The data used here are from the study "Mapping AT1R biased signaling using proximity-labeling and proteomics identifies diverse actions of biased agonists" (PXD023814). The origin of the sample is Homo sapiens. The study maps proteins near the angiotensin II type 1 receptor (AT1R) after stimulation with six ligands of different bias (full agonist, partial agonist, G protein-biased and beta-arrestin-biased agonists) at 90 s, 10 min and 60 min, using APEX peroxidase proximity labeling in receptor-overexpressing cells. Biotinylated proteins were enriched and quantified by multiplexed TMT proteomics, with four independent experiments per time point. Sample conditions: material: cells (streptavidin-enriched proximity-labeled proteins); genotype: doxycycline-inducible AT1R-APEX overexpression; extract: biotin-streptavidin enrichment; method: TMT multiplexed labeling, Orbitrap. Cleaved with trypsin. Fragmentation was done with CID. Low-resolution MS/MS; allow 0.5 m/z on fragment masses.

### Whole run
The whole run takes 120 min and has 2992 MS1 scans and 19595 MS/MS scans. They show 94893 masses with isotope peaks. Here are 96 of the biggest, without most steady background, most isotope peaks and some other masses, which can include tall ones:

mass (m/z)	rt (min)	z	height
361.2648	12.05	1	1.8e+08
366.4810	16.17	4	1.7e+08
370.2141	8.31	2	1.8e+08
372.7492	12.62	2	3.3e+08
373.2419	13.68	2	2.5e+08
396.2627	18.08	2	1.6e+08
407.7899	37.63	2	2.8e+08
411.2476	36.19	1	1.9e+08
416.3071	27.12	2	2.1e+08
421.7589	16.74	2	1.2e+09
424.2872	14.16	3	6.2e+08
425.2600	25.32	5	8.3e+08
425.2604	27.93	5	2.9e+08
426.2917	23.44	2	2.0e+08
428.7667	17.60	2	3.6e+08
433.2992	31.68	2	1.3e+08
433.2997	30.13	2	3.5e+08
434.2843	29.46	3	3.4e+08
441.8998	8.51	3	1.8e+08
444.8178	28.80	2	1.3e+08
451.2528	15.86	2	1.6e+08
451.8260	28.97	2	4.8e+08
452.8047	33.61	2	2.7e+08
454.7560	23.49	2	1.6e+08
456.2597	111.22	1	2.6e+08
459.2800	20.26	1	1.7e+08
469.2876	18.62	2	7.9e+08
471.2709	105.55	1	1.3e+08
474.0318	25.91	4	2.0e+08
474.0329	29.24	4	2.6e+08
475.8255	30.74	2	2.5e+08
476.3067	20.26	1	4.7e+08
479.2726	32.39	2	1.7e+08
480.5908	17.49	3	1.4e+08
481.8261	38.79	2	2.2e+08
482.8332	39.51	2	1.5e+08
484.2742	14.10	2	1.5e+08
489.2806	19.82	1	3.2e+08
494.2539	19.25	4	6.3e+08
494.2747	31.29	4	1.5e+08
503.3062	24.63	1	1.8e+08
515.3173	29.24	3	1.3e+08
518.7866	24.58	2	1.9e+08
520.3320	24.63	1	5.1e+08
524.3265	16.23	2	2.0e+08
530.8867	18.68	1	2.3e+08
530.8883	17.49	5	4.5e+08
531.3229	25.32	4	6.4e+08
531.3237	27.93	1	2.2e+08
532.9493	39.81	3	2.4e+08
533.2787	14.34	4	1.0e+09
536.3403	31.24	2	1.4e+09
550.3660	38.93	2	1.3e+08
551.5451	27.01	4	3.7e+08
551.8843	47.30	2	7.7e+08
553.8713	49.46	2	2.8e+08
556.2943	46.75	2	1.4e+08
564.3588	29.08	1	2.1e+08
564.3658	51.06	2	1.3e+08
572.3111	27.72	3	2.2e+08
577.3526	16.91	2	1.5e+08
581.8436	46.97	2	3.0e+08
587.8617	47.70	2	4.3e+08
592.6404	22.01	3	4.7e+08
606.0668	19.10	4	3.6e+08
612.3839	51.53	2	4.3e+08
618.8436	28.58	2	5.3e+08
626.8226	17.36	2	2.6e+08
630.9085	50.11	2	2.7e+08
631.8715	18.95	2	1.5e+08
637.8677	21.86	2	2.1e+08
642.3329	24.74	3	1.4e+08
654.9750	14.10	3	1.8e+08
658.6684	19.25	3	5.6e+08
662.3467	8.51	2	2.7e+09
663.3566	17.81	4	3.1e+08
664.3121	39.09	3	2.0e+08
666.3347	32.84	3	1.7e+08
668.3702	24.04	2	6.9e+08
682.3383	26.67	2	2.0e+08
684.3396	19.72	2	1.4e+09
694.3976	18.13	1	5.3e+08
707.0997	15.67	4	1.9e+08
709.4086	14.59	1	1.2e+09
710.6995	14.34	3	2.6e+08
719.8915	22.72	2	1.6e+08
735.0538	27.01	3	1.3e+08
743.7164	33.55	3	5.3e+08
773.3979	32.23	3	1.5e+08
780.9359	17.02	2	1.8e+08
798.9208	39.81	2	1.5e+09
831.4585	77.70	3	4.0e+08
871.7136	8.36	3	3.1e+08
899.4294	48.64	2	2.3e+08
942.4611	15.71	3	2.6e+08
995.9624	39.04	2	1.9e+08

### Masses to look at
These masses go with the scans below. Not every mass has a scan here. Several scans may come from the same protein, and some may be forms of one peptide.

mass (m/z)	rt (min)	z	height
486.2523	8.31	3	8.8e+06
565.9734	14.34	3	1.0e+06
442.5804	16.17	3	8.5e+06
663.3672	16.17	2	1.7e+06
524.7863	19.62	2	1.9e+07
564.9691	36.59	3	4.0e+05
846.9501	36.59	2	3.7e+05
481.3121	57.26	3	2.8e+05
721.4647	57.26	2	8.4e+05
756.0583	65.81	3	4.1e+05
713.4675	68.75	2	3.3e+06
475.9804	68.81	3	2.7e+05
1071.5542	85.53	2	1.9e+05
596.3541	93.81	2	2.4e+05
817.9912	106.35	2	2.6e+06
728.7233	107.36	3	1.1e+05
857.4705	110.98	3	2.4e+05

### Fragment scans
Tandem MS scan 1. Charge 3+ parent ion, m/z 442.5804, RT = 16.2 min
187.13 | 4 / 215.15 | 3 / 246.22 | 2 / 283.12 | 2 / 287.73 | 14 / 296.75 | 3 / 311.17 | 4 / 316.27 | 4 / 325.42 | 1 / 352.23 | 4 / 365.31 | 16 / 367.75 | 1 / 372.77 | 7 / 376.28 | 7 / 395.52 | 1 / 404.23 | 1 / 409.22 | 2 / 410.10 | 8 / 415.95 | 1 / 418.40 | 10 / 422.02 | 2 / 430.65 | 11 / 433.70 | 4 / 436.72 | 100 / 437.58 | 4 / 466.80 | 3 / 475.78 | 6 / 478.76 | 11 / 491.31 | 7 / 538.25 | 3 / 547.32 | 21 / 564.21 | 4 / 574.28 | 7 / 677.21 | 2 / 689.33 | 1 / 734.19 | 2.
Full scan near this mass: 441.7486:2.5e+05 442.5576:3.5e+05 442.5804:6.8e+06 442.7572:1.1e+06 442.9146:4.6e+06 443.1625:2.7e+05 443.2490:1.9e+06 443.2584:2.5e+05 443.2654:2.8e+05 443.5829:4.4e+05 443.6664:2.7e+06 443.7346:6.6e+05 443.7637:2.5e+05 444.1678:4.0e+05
Fragment matches: {"y1+": 376.28, "y2+": 491.31, "y2++": 246.22, "y3++": 296.75, "b2+": 215.15, "b3+": 352.23, "b5+": 564.21, "b8++": 418.40, "b9++": 475.78, "y3-H2O+": 574.28, "y5-H2O++": 372.77, "y7-H2O++": 478.76, "y8-H2O++": 547.32, "y8-H2O+++": 365.31, "a2+": 187.13, "y6-NH3++ or y6-H2O++": 430.65, "precursor-H2O+++": 436.72}
Possible sequences:
#1 TLHPDLGTDK[+229.1629]	secure
Protein: L-lactate dehydrogenase A chain (LDHA, P00338)

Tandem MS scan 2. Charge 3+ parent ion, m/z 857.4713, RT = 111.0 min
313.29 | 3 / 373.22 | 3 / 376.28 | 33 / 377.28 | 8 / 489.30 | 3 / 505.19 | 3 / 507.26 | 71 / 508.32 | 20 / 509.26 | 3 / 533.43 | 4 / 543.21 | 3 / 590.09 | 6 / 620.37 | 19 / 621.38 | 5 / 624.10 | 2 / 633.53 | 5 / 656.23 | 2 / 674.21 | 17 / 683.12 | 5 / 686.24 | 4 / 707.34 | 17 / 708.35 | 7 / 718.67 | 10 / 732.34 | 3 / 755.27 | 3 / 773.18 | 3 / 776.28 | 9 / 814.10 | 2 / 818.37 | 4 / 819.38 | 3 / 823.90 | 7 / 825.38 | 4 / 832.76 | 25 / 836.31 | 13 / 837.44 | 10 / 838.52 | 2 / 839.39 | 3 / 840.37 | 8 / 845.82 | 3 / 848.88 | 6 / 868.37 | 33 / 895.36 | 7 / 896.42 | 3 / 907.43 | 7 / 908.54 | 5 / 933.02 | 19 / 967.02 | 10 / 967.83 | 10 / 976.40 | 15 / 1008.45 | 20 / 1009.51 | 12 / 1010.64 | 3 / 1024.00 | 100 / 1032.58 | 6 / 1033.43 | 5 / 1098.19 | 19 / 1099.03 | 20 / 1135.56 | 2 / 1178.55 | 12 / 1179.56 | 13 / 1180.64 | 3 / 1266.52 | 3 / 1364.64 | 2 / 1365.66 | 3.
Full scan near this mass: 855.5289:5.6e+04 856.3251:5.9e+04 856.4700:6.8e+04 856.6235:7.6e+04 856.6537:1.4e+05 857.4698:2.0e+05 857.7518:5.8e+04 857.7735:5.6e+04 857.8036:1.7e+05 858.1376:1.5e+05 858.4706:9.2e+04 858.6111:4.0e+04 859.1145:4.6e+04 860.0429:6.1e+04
Fragment matches: {"y1+": 376.28, "y2+": 507.26, "y3+": 620.37, "y4+": 707.34, "y5+": 836.31, "y6+": 907.43, "y8+": 1135.56, "b6+": 895.36, "b7+": 1008.45, "b9+": 1178.55, "b11+": 1364.64, "b12++": 718.67, "b13++": 776.28, "b14++": 832.76, "b15++": 868.37, "b17++": 976.40, "b18++": 1032.58, "b19++": 1098.19, "y2-H2O+": 489.30, "y5-H2O+": 818.37, "b18-H2O++": 1024.00, "y16++ or b17-H2O++": 967.02, "y1+ 13C": 377.28, "y2+ 13C": 508.32, "y3+ 13C": 621.38, "y4+ 13C": 708.35, "b6+ 13C": 896.42, "y6+ 13C": 908.54, "b7+ 13C": 1009.51}
Possible sequences:
#1 [+229.1629]-GYTSWAIGLSVADLAESIMK[+229.1629]	secure
Protein: L-lactate dehydrogenase A chain (LDHA, P00338)

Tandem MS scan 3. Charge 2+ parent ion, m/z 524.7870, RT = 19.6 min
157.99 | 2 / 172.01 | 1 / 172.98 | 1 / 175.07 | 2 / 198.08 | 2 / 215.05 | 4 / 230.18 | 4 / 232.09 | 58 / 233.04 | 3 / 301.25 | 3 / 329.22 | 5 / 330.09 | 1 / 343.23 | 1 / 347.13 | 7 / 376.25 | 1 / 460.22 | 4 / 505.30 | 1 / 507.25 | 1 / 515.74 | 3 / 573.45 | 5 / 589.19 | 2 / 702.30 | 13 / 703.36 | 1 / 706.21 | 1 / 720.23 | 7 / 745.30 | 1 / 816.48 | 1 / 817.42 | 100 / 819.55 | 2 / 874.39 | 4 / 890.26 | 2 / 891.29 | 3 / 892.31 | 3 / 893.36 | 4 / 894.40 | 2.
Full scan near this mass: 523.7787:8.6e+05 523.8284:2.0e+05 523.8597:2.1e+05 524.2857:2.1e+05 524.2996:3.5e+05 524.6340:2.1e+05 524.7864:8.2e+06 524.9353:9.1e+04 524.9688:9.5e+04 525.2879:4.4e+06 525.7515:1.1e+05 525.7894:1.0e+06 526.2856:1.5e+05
Fragment matches: {"y1+": 175.07, "y2+": 232.09, "y3+": 347.13, "y6+": 720.23, "b1+": 329.22, "b2+": 460.22, "b3+": 573.45, "b5+": 817.42, "b6+": 874.39, "y1-NH3+": 157.99, "y2-NH3+": 215.05, "a1+": 301.25, "b4+ or y6-H2O+": 702.30, "precursor-H2O++": 515.74}
Possible sequences:
#1 [+229.1629]-VMLEDGR	secure
Protein: Polyadenylate-binding protein 4 (PABPC4, Q13310)

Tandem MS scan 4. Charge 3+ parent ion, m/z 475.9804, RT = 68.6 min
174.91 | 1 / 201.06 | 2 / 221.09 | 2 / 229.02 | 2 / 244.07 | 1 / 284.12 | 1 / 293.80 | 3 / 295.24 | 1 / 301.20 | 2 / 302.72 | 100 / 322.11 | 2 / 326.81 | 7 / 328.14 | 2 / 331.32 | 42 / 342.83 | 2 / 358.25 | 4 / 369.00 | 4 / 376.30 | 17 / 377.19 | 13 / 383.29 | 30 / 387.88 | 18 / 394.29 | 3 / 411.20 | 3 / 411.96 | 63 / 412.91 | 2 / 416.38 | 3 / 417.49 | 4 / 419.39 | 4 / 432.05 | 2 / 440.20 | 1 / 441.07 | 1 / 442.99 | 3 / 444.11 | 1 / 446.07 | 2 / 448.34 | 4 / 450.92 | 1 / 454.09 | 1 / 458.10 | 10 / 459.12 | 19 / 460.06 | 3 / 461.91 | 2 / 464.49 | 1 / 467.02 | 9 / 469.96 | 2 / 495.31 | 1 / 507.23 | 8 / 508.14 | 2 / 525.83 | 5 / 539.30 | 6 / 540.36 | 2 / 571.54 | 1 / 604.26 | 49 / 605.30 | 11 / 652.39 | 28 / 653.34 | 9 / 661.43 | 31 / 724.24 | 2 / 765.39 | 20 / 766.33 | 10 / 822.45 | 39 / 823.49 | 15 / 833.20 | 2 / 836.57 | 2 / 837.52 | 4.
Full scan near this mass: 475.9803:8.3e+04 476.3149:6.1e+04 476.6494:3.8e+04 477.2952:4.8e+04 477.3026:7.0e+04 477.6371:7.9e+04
Fragment matches: {"y1+": 376.30, "y2+": 507.23, "y3+": 604.26, "y3++": 302.72, "y4+": 661.43, "y4++": 331.32, "y5++": 387.88, "b3+": 539.30, "b4+": 652.39, "b4++": 326.81, "b5+": 765.39, "b5++": 383.29, "b6+": 822.45, "b6++": 411.96, "b8++": 525.83, "y1-H2O+": 358.25, "y2+ 13C": 508.14, "b3+ 13C": 540.36, "y3+ 13C": 605.30, "b4+ 13C": 653.34, "b5+ 13C": 766.33, "b6+ 13C": 823.49}
Possible sequences:
#1 [+229.1629]-PVIILGPMK[+229.1629]	secure
Protein: Disks large homolog 1 (DLG1, Q12959) (or a close relative)

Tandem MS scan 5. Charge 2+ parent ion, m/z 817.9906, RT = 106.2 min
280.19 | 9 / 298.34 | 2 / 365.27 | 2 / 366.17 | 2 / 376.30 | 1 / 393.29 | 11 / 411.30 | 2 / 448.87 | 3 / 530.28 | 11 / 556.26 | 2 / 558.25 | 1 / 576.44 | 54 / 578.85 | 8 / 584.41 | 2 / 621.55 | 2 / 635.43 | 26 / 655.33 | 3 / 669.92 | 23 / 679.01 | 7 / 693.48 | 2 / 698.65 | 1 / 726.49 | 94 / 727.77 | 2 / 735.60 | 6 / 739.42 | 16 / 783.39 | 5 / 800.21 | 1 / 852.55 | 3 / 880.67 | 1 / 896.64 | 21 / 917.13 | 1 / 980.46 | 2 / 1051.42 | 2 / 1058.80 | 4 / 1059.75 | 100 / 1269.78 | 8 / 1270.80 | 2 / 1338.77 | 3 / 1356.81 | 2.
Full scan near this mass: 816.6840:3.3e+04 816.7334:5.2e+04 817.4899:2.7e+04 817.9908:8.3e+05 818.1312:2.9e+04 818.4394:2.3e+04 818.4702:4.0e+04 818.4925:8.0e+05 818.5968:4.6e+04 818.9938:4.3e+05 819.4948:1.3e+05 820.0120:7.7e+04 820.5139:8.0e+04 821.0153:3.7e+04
Fragment matches: {"y3+": 366.17, "y5+": 576.44, "y6+": 739.42, "y7+": 852.55, "y8+": 980.46, "b3+": 584.41, "b4+": 655.33, "b5+": 783.39, "b6+": 896.64, "b7+": 1059.75, "b9+": 1269.78, "b10+": 1356.81, "b10-H2O+": 1338.77, "b9+ 13C": 1270.80}
Possible sequences:
#1 [+229.1629]-LQIAQLYPISIF	secure
Protein: Disks large homolog 1 (DLG1, Q12959)

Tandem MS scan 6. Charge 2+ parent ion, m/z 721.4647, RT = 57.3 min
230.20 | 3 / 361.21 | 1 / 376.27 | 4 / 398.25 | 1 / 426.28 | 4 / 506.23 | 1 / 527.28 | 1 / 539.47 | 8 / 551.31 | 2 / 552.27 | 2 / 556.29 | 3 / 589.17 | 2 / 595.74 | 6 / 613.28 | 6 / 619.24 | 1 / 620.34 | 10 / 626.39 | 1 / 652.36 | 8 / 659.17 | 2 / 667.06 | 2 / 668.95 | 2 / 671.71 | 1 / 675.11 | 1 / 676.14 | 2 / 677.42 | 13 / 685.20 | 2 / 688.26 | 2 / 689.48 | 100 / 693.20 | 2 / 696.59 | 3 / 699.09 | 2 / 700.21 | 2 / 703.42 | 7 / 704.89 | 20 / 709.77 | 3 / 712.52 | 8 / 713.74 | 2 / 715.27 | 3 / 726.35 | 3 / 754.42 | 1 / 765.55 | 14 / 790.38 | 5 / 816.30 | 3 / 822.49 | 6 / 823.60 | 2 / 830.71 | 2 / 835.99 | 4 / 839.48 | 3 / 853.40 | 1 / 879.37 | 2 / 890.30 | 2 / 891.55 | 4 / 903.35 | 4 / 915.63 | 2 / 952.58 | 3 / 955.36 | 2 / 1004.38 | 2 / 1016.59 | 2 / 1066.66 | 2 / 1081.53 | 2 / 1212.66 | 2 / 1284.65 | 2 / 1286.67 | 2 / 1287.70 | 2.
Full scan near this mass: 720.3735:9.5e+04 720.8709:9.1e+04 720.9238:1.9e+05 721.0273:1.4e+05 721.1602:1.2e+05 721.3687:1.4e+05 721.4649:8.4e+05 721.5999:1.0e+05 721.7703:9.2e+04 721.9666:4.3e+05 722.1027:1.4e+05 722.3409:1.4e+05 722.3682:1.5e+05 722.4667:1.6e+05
Against scan 4, the neutral mass is about 16.00 Da heavier. The peaks in common include that scan's b3+, b4+, b5+, b6+ and y1+. Moved by the same mass: that scan's y3+ to 620.34, y4+ to 677.42.
Fragment matches: {"y1+": 376.27, "y3+": 620.34, "y4+": 677.42, "y5+": 790.38, "y6+": 903.35, "y7+": 1016.59, "b2+": 426.28, "b3+": 539.47, "b4+": 652.36, "b5+": 765.55, "b6+": 822.49, "a7+": 891.55, "precursor-H2O++": 712.52, "b6+ 13C": 823.60}
Possible sequences:
#1 [+229.1629]-PVIILGPM[+15.9949]K[+229.1629]	probable
Protein: Disks large homolog 1 (DLG1, Q12959) (or a close relative)

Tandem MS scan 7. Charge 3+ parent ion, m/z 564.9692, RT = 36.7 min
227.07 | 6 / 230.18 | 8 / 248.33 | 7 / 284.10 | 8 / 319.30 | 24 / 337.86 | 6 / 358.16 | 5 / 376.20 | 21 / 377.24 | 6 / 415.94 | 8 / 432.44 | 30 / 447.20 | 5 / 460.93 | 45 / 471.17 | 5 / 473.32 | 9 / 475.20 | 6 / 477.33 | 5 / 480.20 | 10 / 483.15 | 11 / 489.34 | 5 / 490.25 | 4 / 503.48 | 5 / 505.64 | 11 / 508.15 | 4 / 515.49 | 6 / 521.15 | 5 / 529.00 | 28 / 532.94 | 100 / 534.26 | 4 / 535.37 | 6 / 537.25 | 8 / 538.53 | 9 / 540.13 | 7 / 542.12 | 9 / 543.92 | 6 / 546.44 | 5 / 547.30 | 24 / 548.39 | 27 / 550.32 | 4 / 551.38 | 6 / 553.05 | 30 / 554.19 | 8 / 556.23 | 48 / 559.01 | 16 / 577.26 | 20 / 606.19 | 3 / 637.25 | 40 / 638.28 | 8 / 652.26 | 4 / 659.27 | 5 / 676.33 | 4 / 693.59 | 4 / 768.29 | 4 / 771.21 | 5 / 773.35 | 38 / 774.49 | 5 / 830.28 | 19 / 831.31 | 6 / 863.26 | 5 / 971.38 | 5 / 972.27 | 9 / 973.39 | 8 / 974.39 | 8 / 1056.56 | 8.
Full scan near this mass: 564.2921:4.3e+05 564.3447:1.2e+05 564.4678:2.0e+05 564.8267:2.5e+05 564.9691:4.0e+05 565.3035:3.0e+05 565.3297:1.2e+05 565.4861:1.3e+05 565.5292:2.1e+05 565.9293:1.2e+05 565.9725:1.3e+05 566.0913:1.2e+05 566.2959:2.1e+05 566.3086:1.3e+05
Fragment matches: {"y5+": 483.15, "y6+": 540.13, "y7+": 637.25, "y7++": 319.30, "y9++": 432.44, "y10++": 460.93, "b3+": 577.26, "b5+": 773.35, "b6+": 830.28, "b8+": 1056.56, "b8++": 529.00, "y7+ 13C": 638.28, "b5+ 13C": 774.49, "b6+ 13C": 831.31}
Possible sequences:
#1 [+229.1629]-EAFPVGPEPGPPGGR	probable
Protein: Splicing regulator ARVCF (ARVCF, O00192)

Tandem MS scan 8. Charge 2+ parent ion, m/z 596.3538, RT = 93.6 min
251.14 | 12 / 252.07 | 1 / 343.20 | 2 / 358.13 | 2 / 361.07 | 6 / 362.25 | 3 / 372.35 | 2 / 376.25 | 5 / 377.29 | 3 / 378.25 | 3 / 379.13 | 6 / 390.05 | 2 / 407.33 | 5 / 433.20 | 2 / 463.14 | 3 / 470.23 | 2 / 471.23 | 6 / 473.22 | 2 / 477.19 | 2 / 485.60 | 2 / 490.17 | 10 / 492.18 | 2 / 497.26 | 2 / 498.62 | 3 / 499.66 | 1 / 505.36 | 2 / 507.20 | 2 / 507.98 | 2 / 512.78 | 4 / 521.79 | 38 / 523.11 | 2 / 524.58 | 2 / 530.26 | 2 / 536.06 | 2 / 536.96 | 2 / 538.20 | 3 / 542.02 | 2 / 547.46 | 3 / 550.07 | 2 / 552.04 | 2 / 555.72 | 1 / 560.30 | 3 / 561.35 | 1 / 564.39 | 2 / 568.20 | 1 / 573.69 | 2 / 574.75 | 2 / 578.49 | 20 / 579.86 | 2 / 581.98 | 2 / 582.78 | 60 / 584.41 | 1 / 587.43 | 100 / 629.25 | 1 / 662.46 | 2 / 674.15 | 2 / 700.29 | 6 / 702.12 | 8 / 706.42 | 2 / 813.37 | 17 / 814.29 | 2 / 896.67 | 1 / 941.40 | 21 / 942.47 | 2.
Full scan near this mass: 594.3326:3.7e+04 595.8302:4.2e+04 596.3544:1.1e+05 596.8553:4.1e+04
Fragment matches: {"y2+": 251.14, "y3+": 379.13, "y4+": 492.18, "y6+": 702.12, "b1+": 343.20, "b2+": 490.17, "b4+": 700.29, "b5+": 813.37, "b6+": 941.40, "y3-H2O+": 361.07, "precursor-H2O++": 587.43, "b5+ 13C": 814.29, "b6+ 13C": 942.47}
Possible sequences:
#1 [+229.1629]-LFPLIQTM	secure
Protein: Polyadenylate-binding protein 4 (PABPC4, Q13310)

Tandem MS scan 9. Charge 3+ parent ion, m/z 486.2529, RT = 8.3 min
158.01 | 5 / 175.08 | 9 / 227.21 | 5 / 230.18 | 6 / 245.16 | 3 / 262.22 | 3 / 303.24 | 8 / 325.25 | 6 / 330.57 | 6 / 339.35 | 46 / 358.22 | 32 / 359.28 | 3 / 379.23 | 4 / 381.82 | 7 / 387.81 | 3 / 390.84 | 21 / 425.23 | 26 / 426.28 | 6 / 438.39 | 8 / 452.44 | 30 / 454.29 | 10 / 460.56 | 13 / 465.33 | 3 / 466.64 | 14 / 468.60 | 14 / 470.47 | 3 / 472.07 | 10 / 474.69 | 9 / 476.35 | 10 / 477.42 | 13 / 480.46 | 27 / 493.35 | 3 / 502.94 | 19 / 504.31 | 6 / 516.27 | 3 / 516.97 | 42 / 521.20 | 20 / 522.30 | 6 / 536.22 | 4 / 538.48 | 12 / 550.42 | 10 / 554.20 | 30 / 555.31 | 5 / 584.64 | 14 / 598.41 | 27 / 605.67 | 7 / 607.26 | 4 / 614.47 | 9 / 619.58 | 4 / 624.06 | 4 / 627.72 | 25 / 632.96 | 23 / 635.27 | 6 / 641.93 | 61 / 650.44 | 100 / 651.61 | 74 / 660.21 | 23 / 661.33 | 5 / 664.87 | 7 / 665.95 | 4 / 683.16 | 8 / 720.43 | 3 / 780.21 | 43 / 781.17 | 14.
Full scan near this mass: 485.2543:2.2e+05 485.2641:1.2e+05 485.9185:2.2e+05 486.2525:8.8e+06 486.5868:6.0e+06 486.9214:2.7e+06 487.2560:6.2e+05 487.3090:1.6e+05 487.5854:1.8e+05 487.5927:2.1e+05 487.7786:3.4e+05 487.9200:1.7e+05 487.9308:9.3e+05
Fragment matches: {"y1+": 175.08, "y2+": 262.22, "y3+": 425.23, "y4+": 554.20, "y5+": 683.16, "y6+": 780.21, "y6++": 390.84, "y7++": 468.60, "y8++": 550.42, "b1+": 358.22, "b2+": 521.20, "b3++": 339.35, "b4++": 387.81, "b5++": 452.44, "b6++": 516.97, "b7++": 598.41, "b8++": 641.93, "y1-NH3+": 158.01, "y4-H2O+": 536.22, "b2-NH3+": 504.31, "b8-H2O++": 632.96, "a2+": 493.35, "precursor-H2O+++": 480.46, "b1+ 13C": 359.28, "y3+ 13C": 426.28, "b2+ 13C": 522.30, "y4+ 13C": 555.31, "y6+ 13C": 781.17}
Possible sequences:
#1 [+229.1629]-QYRPEEYSR	secure
Protein: Disks large homolog 1 (DLG1, Q12959) (or a close relative)

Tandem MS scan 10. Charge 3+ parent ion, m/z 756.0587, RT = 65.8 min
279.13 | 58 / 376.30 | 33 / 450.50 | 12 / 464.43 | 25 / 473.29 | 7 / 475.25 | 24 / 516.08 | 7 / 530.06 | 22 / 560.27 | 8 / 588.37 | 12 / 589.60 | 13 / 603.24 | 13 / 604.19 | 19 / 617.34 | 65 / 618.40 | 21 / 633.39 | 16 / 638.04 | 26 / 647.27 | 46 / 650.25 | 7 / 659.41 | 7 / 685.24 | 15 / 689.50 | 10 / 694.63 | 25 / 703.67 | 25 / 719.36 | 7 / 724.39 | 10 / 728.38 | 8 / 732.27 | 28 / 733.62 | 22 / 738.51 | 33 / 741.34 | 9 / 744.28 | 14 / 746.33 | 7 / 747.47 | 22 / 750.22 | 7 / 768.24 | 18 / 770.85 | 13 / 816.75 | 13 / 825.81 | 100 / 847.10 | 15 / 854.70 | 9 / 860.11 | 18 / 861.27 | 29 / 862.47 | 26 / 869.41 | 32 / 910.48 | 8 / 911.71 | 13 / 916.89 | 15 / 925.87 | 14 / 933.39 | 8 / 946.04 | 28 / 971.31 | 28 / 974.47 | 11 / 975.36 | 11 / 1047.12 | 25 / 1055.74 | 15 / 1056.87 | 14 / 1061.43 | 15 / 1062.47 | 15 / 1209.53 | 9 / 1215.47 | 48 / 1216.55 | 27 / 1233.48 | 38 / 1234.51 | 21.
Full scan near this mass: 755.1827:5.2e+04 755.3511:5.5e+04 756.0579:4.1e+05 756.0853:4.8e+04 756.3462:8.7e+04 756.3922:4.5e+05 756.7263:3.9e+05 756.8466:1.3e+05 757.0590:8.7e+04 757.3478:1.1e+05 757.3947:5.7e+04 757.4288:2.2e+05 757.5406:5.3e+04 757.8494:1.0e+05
Fragment matches: {"y5+": 617.34, "y6+": 732.27, "y7+": 861.27, "y8+": 974.47, "y9+": 1061.43, "b6++": 464.43, "b8++": 603.24, "b9++": 647.27, "b10++": 703.67, "b11++": 768.24, "b12++": 825.81, "b13++": 869.41, "b14++": 925.87, "b6-NH3+": 910.48, "y4+ or b7++": 530.06, "precursor-H2O+++": 750.22, "y5+ 13C": 618.40}
Possible sequences:
#1 [+229.1629]-ERPVSEMFSLEDSIIER	secure
Protein: Tyrosine-protein phosphatase non-receptor type 14 (PTPN14, Q15678)

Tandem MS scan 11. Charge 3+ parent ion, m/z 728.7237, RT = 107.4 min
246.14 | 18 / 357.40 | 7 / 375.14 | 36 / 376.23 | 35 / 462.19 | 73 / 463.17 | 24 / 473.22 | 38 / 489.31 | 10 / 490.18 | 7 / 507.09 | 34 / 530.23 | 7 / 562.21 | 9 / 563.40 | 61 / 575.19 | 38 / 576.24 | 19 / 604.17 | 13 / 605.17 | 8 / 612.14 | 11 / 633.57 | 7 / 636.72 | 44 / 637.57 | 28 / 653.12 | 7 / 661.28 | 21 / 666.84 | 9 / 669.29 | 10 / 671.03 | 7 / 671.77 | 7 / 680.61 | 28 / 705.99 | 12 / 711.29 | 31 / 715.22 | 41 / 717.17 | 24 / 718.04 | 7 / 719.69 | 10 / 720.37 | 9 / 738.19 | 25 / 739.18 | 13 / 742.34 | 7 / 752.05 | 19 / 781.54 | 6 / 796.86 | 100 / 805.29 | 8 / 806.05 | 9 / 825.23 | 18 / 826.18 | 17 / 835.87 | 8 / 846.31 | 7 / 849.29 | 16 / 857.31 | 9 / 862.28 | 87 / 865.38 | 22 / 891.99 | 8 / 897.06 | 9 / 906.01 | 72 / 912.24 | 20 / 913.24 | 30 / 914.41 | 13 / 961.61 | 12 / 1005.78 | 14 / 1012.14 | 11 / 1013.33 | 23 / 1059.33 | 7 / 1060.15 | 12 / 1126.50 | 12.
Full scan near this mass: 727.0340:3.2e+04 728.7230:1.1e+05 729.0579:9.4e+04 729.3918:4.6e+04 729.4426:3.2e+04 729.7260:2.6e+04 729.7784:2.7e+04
Fragment matches: {"y2+": 246.14, "y3+": 375.14, "y4+": 462.19, "y5+": 575.19, "y6+": 738.19, "y7+": 825.23, "y8+": 912.24, "y9+": 1059.33, "y9++": 530.23, "b4+": 612.14, "b6+": 913.24, "b8++": 563.40, "b10++": 680.61, "b12++": 805.29, "b13++": 862.28, "b16++": 1005.78, "b9++ or y11++": 636.72, "y4+ 13C": 463.17, "y5+ 13C": 576.24, "y6+ 13C": 739.18, "b6+ 13C": 914.41}
Possible sequences:
#1 [+229.1629]-PVSVWDVLFSSYLSEAR	secure
Protein: Epiplakin (EPPK1, P58107)

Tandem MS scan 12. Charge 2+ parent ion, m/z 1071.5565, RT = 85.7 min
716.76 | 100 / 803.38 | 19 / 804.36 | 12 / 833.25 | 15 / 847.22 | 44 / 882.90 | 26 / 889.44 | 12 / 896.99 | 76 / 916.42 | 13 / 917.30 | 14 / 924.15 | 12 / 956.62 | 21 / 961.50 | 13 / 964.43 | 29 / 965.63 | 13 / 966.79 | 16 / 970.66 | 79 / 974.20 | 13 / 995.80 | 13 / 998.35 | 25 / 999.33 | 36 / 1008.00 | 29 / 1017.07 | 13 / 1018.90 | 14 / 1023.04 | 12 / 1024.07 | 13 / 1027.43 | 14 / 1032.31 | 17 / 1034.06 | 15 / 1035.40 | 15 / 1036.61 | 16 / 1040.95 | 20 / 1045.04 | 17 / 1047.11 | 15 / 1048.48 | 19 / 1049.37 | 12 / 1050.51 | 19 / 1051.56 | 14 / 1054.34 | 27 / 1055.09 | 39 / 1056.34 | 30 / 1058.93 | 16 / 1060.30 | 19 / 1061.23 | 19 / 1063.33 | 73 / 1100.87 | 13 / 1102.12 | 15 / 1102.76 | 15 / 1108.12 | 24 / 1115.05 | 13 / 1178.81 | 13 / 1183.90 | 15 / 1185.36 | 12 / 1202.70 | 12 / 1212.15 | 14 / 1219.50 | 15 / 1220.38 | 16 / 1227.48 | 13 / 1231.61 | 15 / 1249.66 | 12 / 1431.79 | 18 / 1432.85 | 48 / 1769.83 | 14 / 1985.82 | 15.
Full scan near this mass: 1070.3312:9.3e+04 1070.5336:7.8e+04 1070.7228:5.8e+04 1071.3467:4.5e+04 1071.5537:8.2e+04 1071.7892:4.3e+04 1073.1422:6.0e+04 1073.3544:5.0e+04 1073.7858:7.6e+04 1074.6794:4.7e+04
Fragment matches: none
Possible sequences: unidentified

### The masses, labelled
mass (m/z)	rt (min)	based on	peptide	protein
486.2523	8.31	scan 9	[+229.1629]-QYRPEEYSR	DLG1 (or a close relative)
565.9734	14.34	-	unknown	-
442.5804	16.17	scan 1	TLHPDLGTDK[+229.1629]	LDHA
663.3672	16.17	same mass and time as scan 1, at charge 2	TLHPDLGTDK[+229.1629]	LDHA
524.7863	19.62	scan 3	[+229.1629]-VMLEDGR	PABPC4
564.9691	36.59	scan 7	[+229.1629]-EAFPVGPEPGPPGGR	ARVCF
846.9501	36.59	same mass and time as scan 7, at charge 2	[+229.1629]-EAFPVGPEPGPPGGR	ARVCF
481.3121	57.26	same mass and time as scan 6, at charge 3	[+229.1629]-PVIILGPM[+15.9949]K[+229.1629]	DLG1 (or a close relative)
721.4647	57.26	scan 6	[+229.1629]-PVIILGPM[+15.9949]K[+229.1629]	DLG1 (or a close relative)
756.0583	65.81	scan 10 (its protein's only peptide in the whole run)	[+229.1629]-ERPVSEMFSLEDSIIER	PTPN14 (rests on one peptide)
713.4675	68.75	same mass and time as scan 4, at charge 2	[+229.1629]-PVIILGPMK[+229.1629]	DLG1 (or a close relative)
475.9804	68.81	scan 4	[+229.1629]-PVIILGPMK[+229.1629]	DLG1 (or a close relative)
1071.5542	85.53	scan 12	unknown	-
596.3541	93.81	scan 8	[+229.1629]-LFPLIQTM	PABPC4
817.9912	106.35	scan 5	[+229.1629]-LQIAQLYPISIF	DLG1
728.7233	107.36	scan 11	[+229.1629]-PVSVWDVLFSSYLSEAR	EPPK1
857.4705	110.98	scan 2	[+229.1629]-GYTSWAIGLSVADLAESIMK[+229.1629]	LDHA

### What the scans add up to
- Scans 1 and 2: 2 peptides of L-lactate dehydrogenase A chain (LDHA, P00338). These scans cover residues 213-222 and 246-265 of its 332 residues.
- Scans 3 and 8: 2 peptides of Polyadenylate-binding protein 4 (PABPC4, Q13310). These scans cover residues 325-331 and 575-582 of its 644 residues.
- Scans 4, 5, 6 and 9: 3 peptides of Disks large homolog 1 (DLG1, Q12959). These scans cover residues 544-552, 716-724 and 818-829 of its 904 residues. 2 of the peptides could also come from a close relative.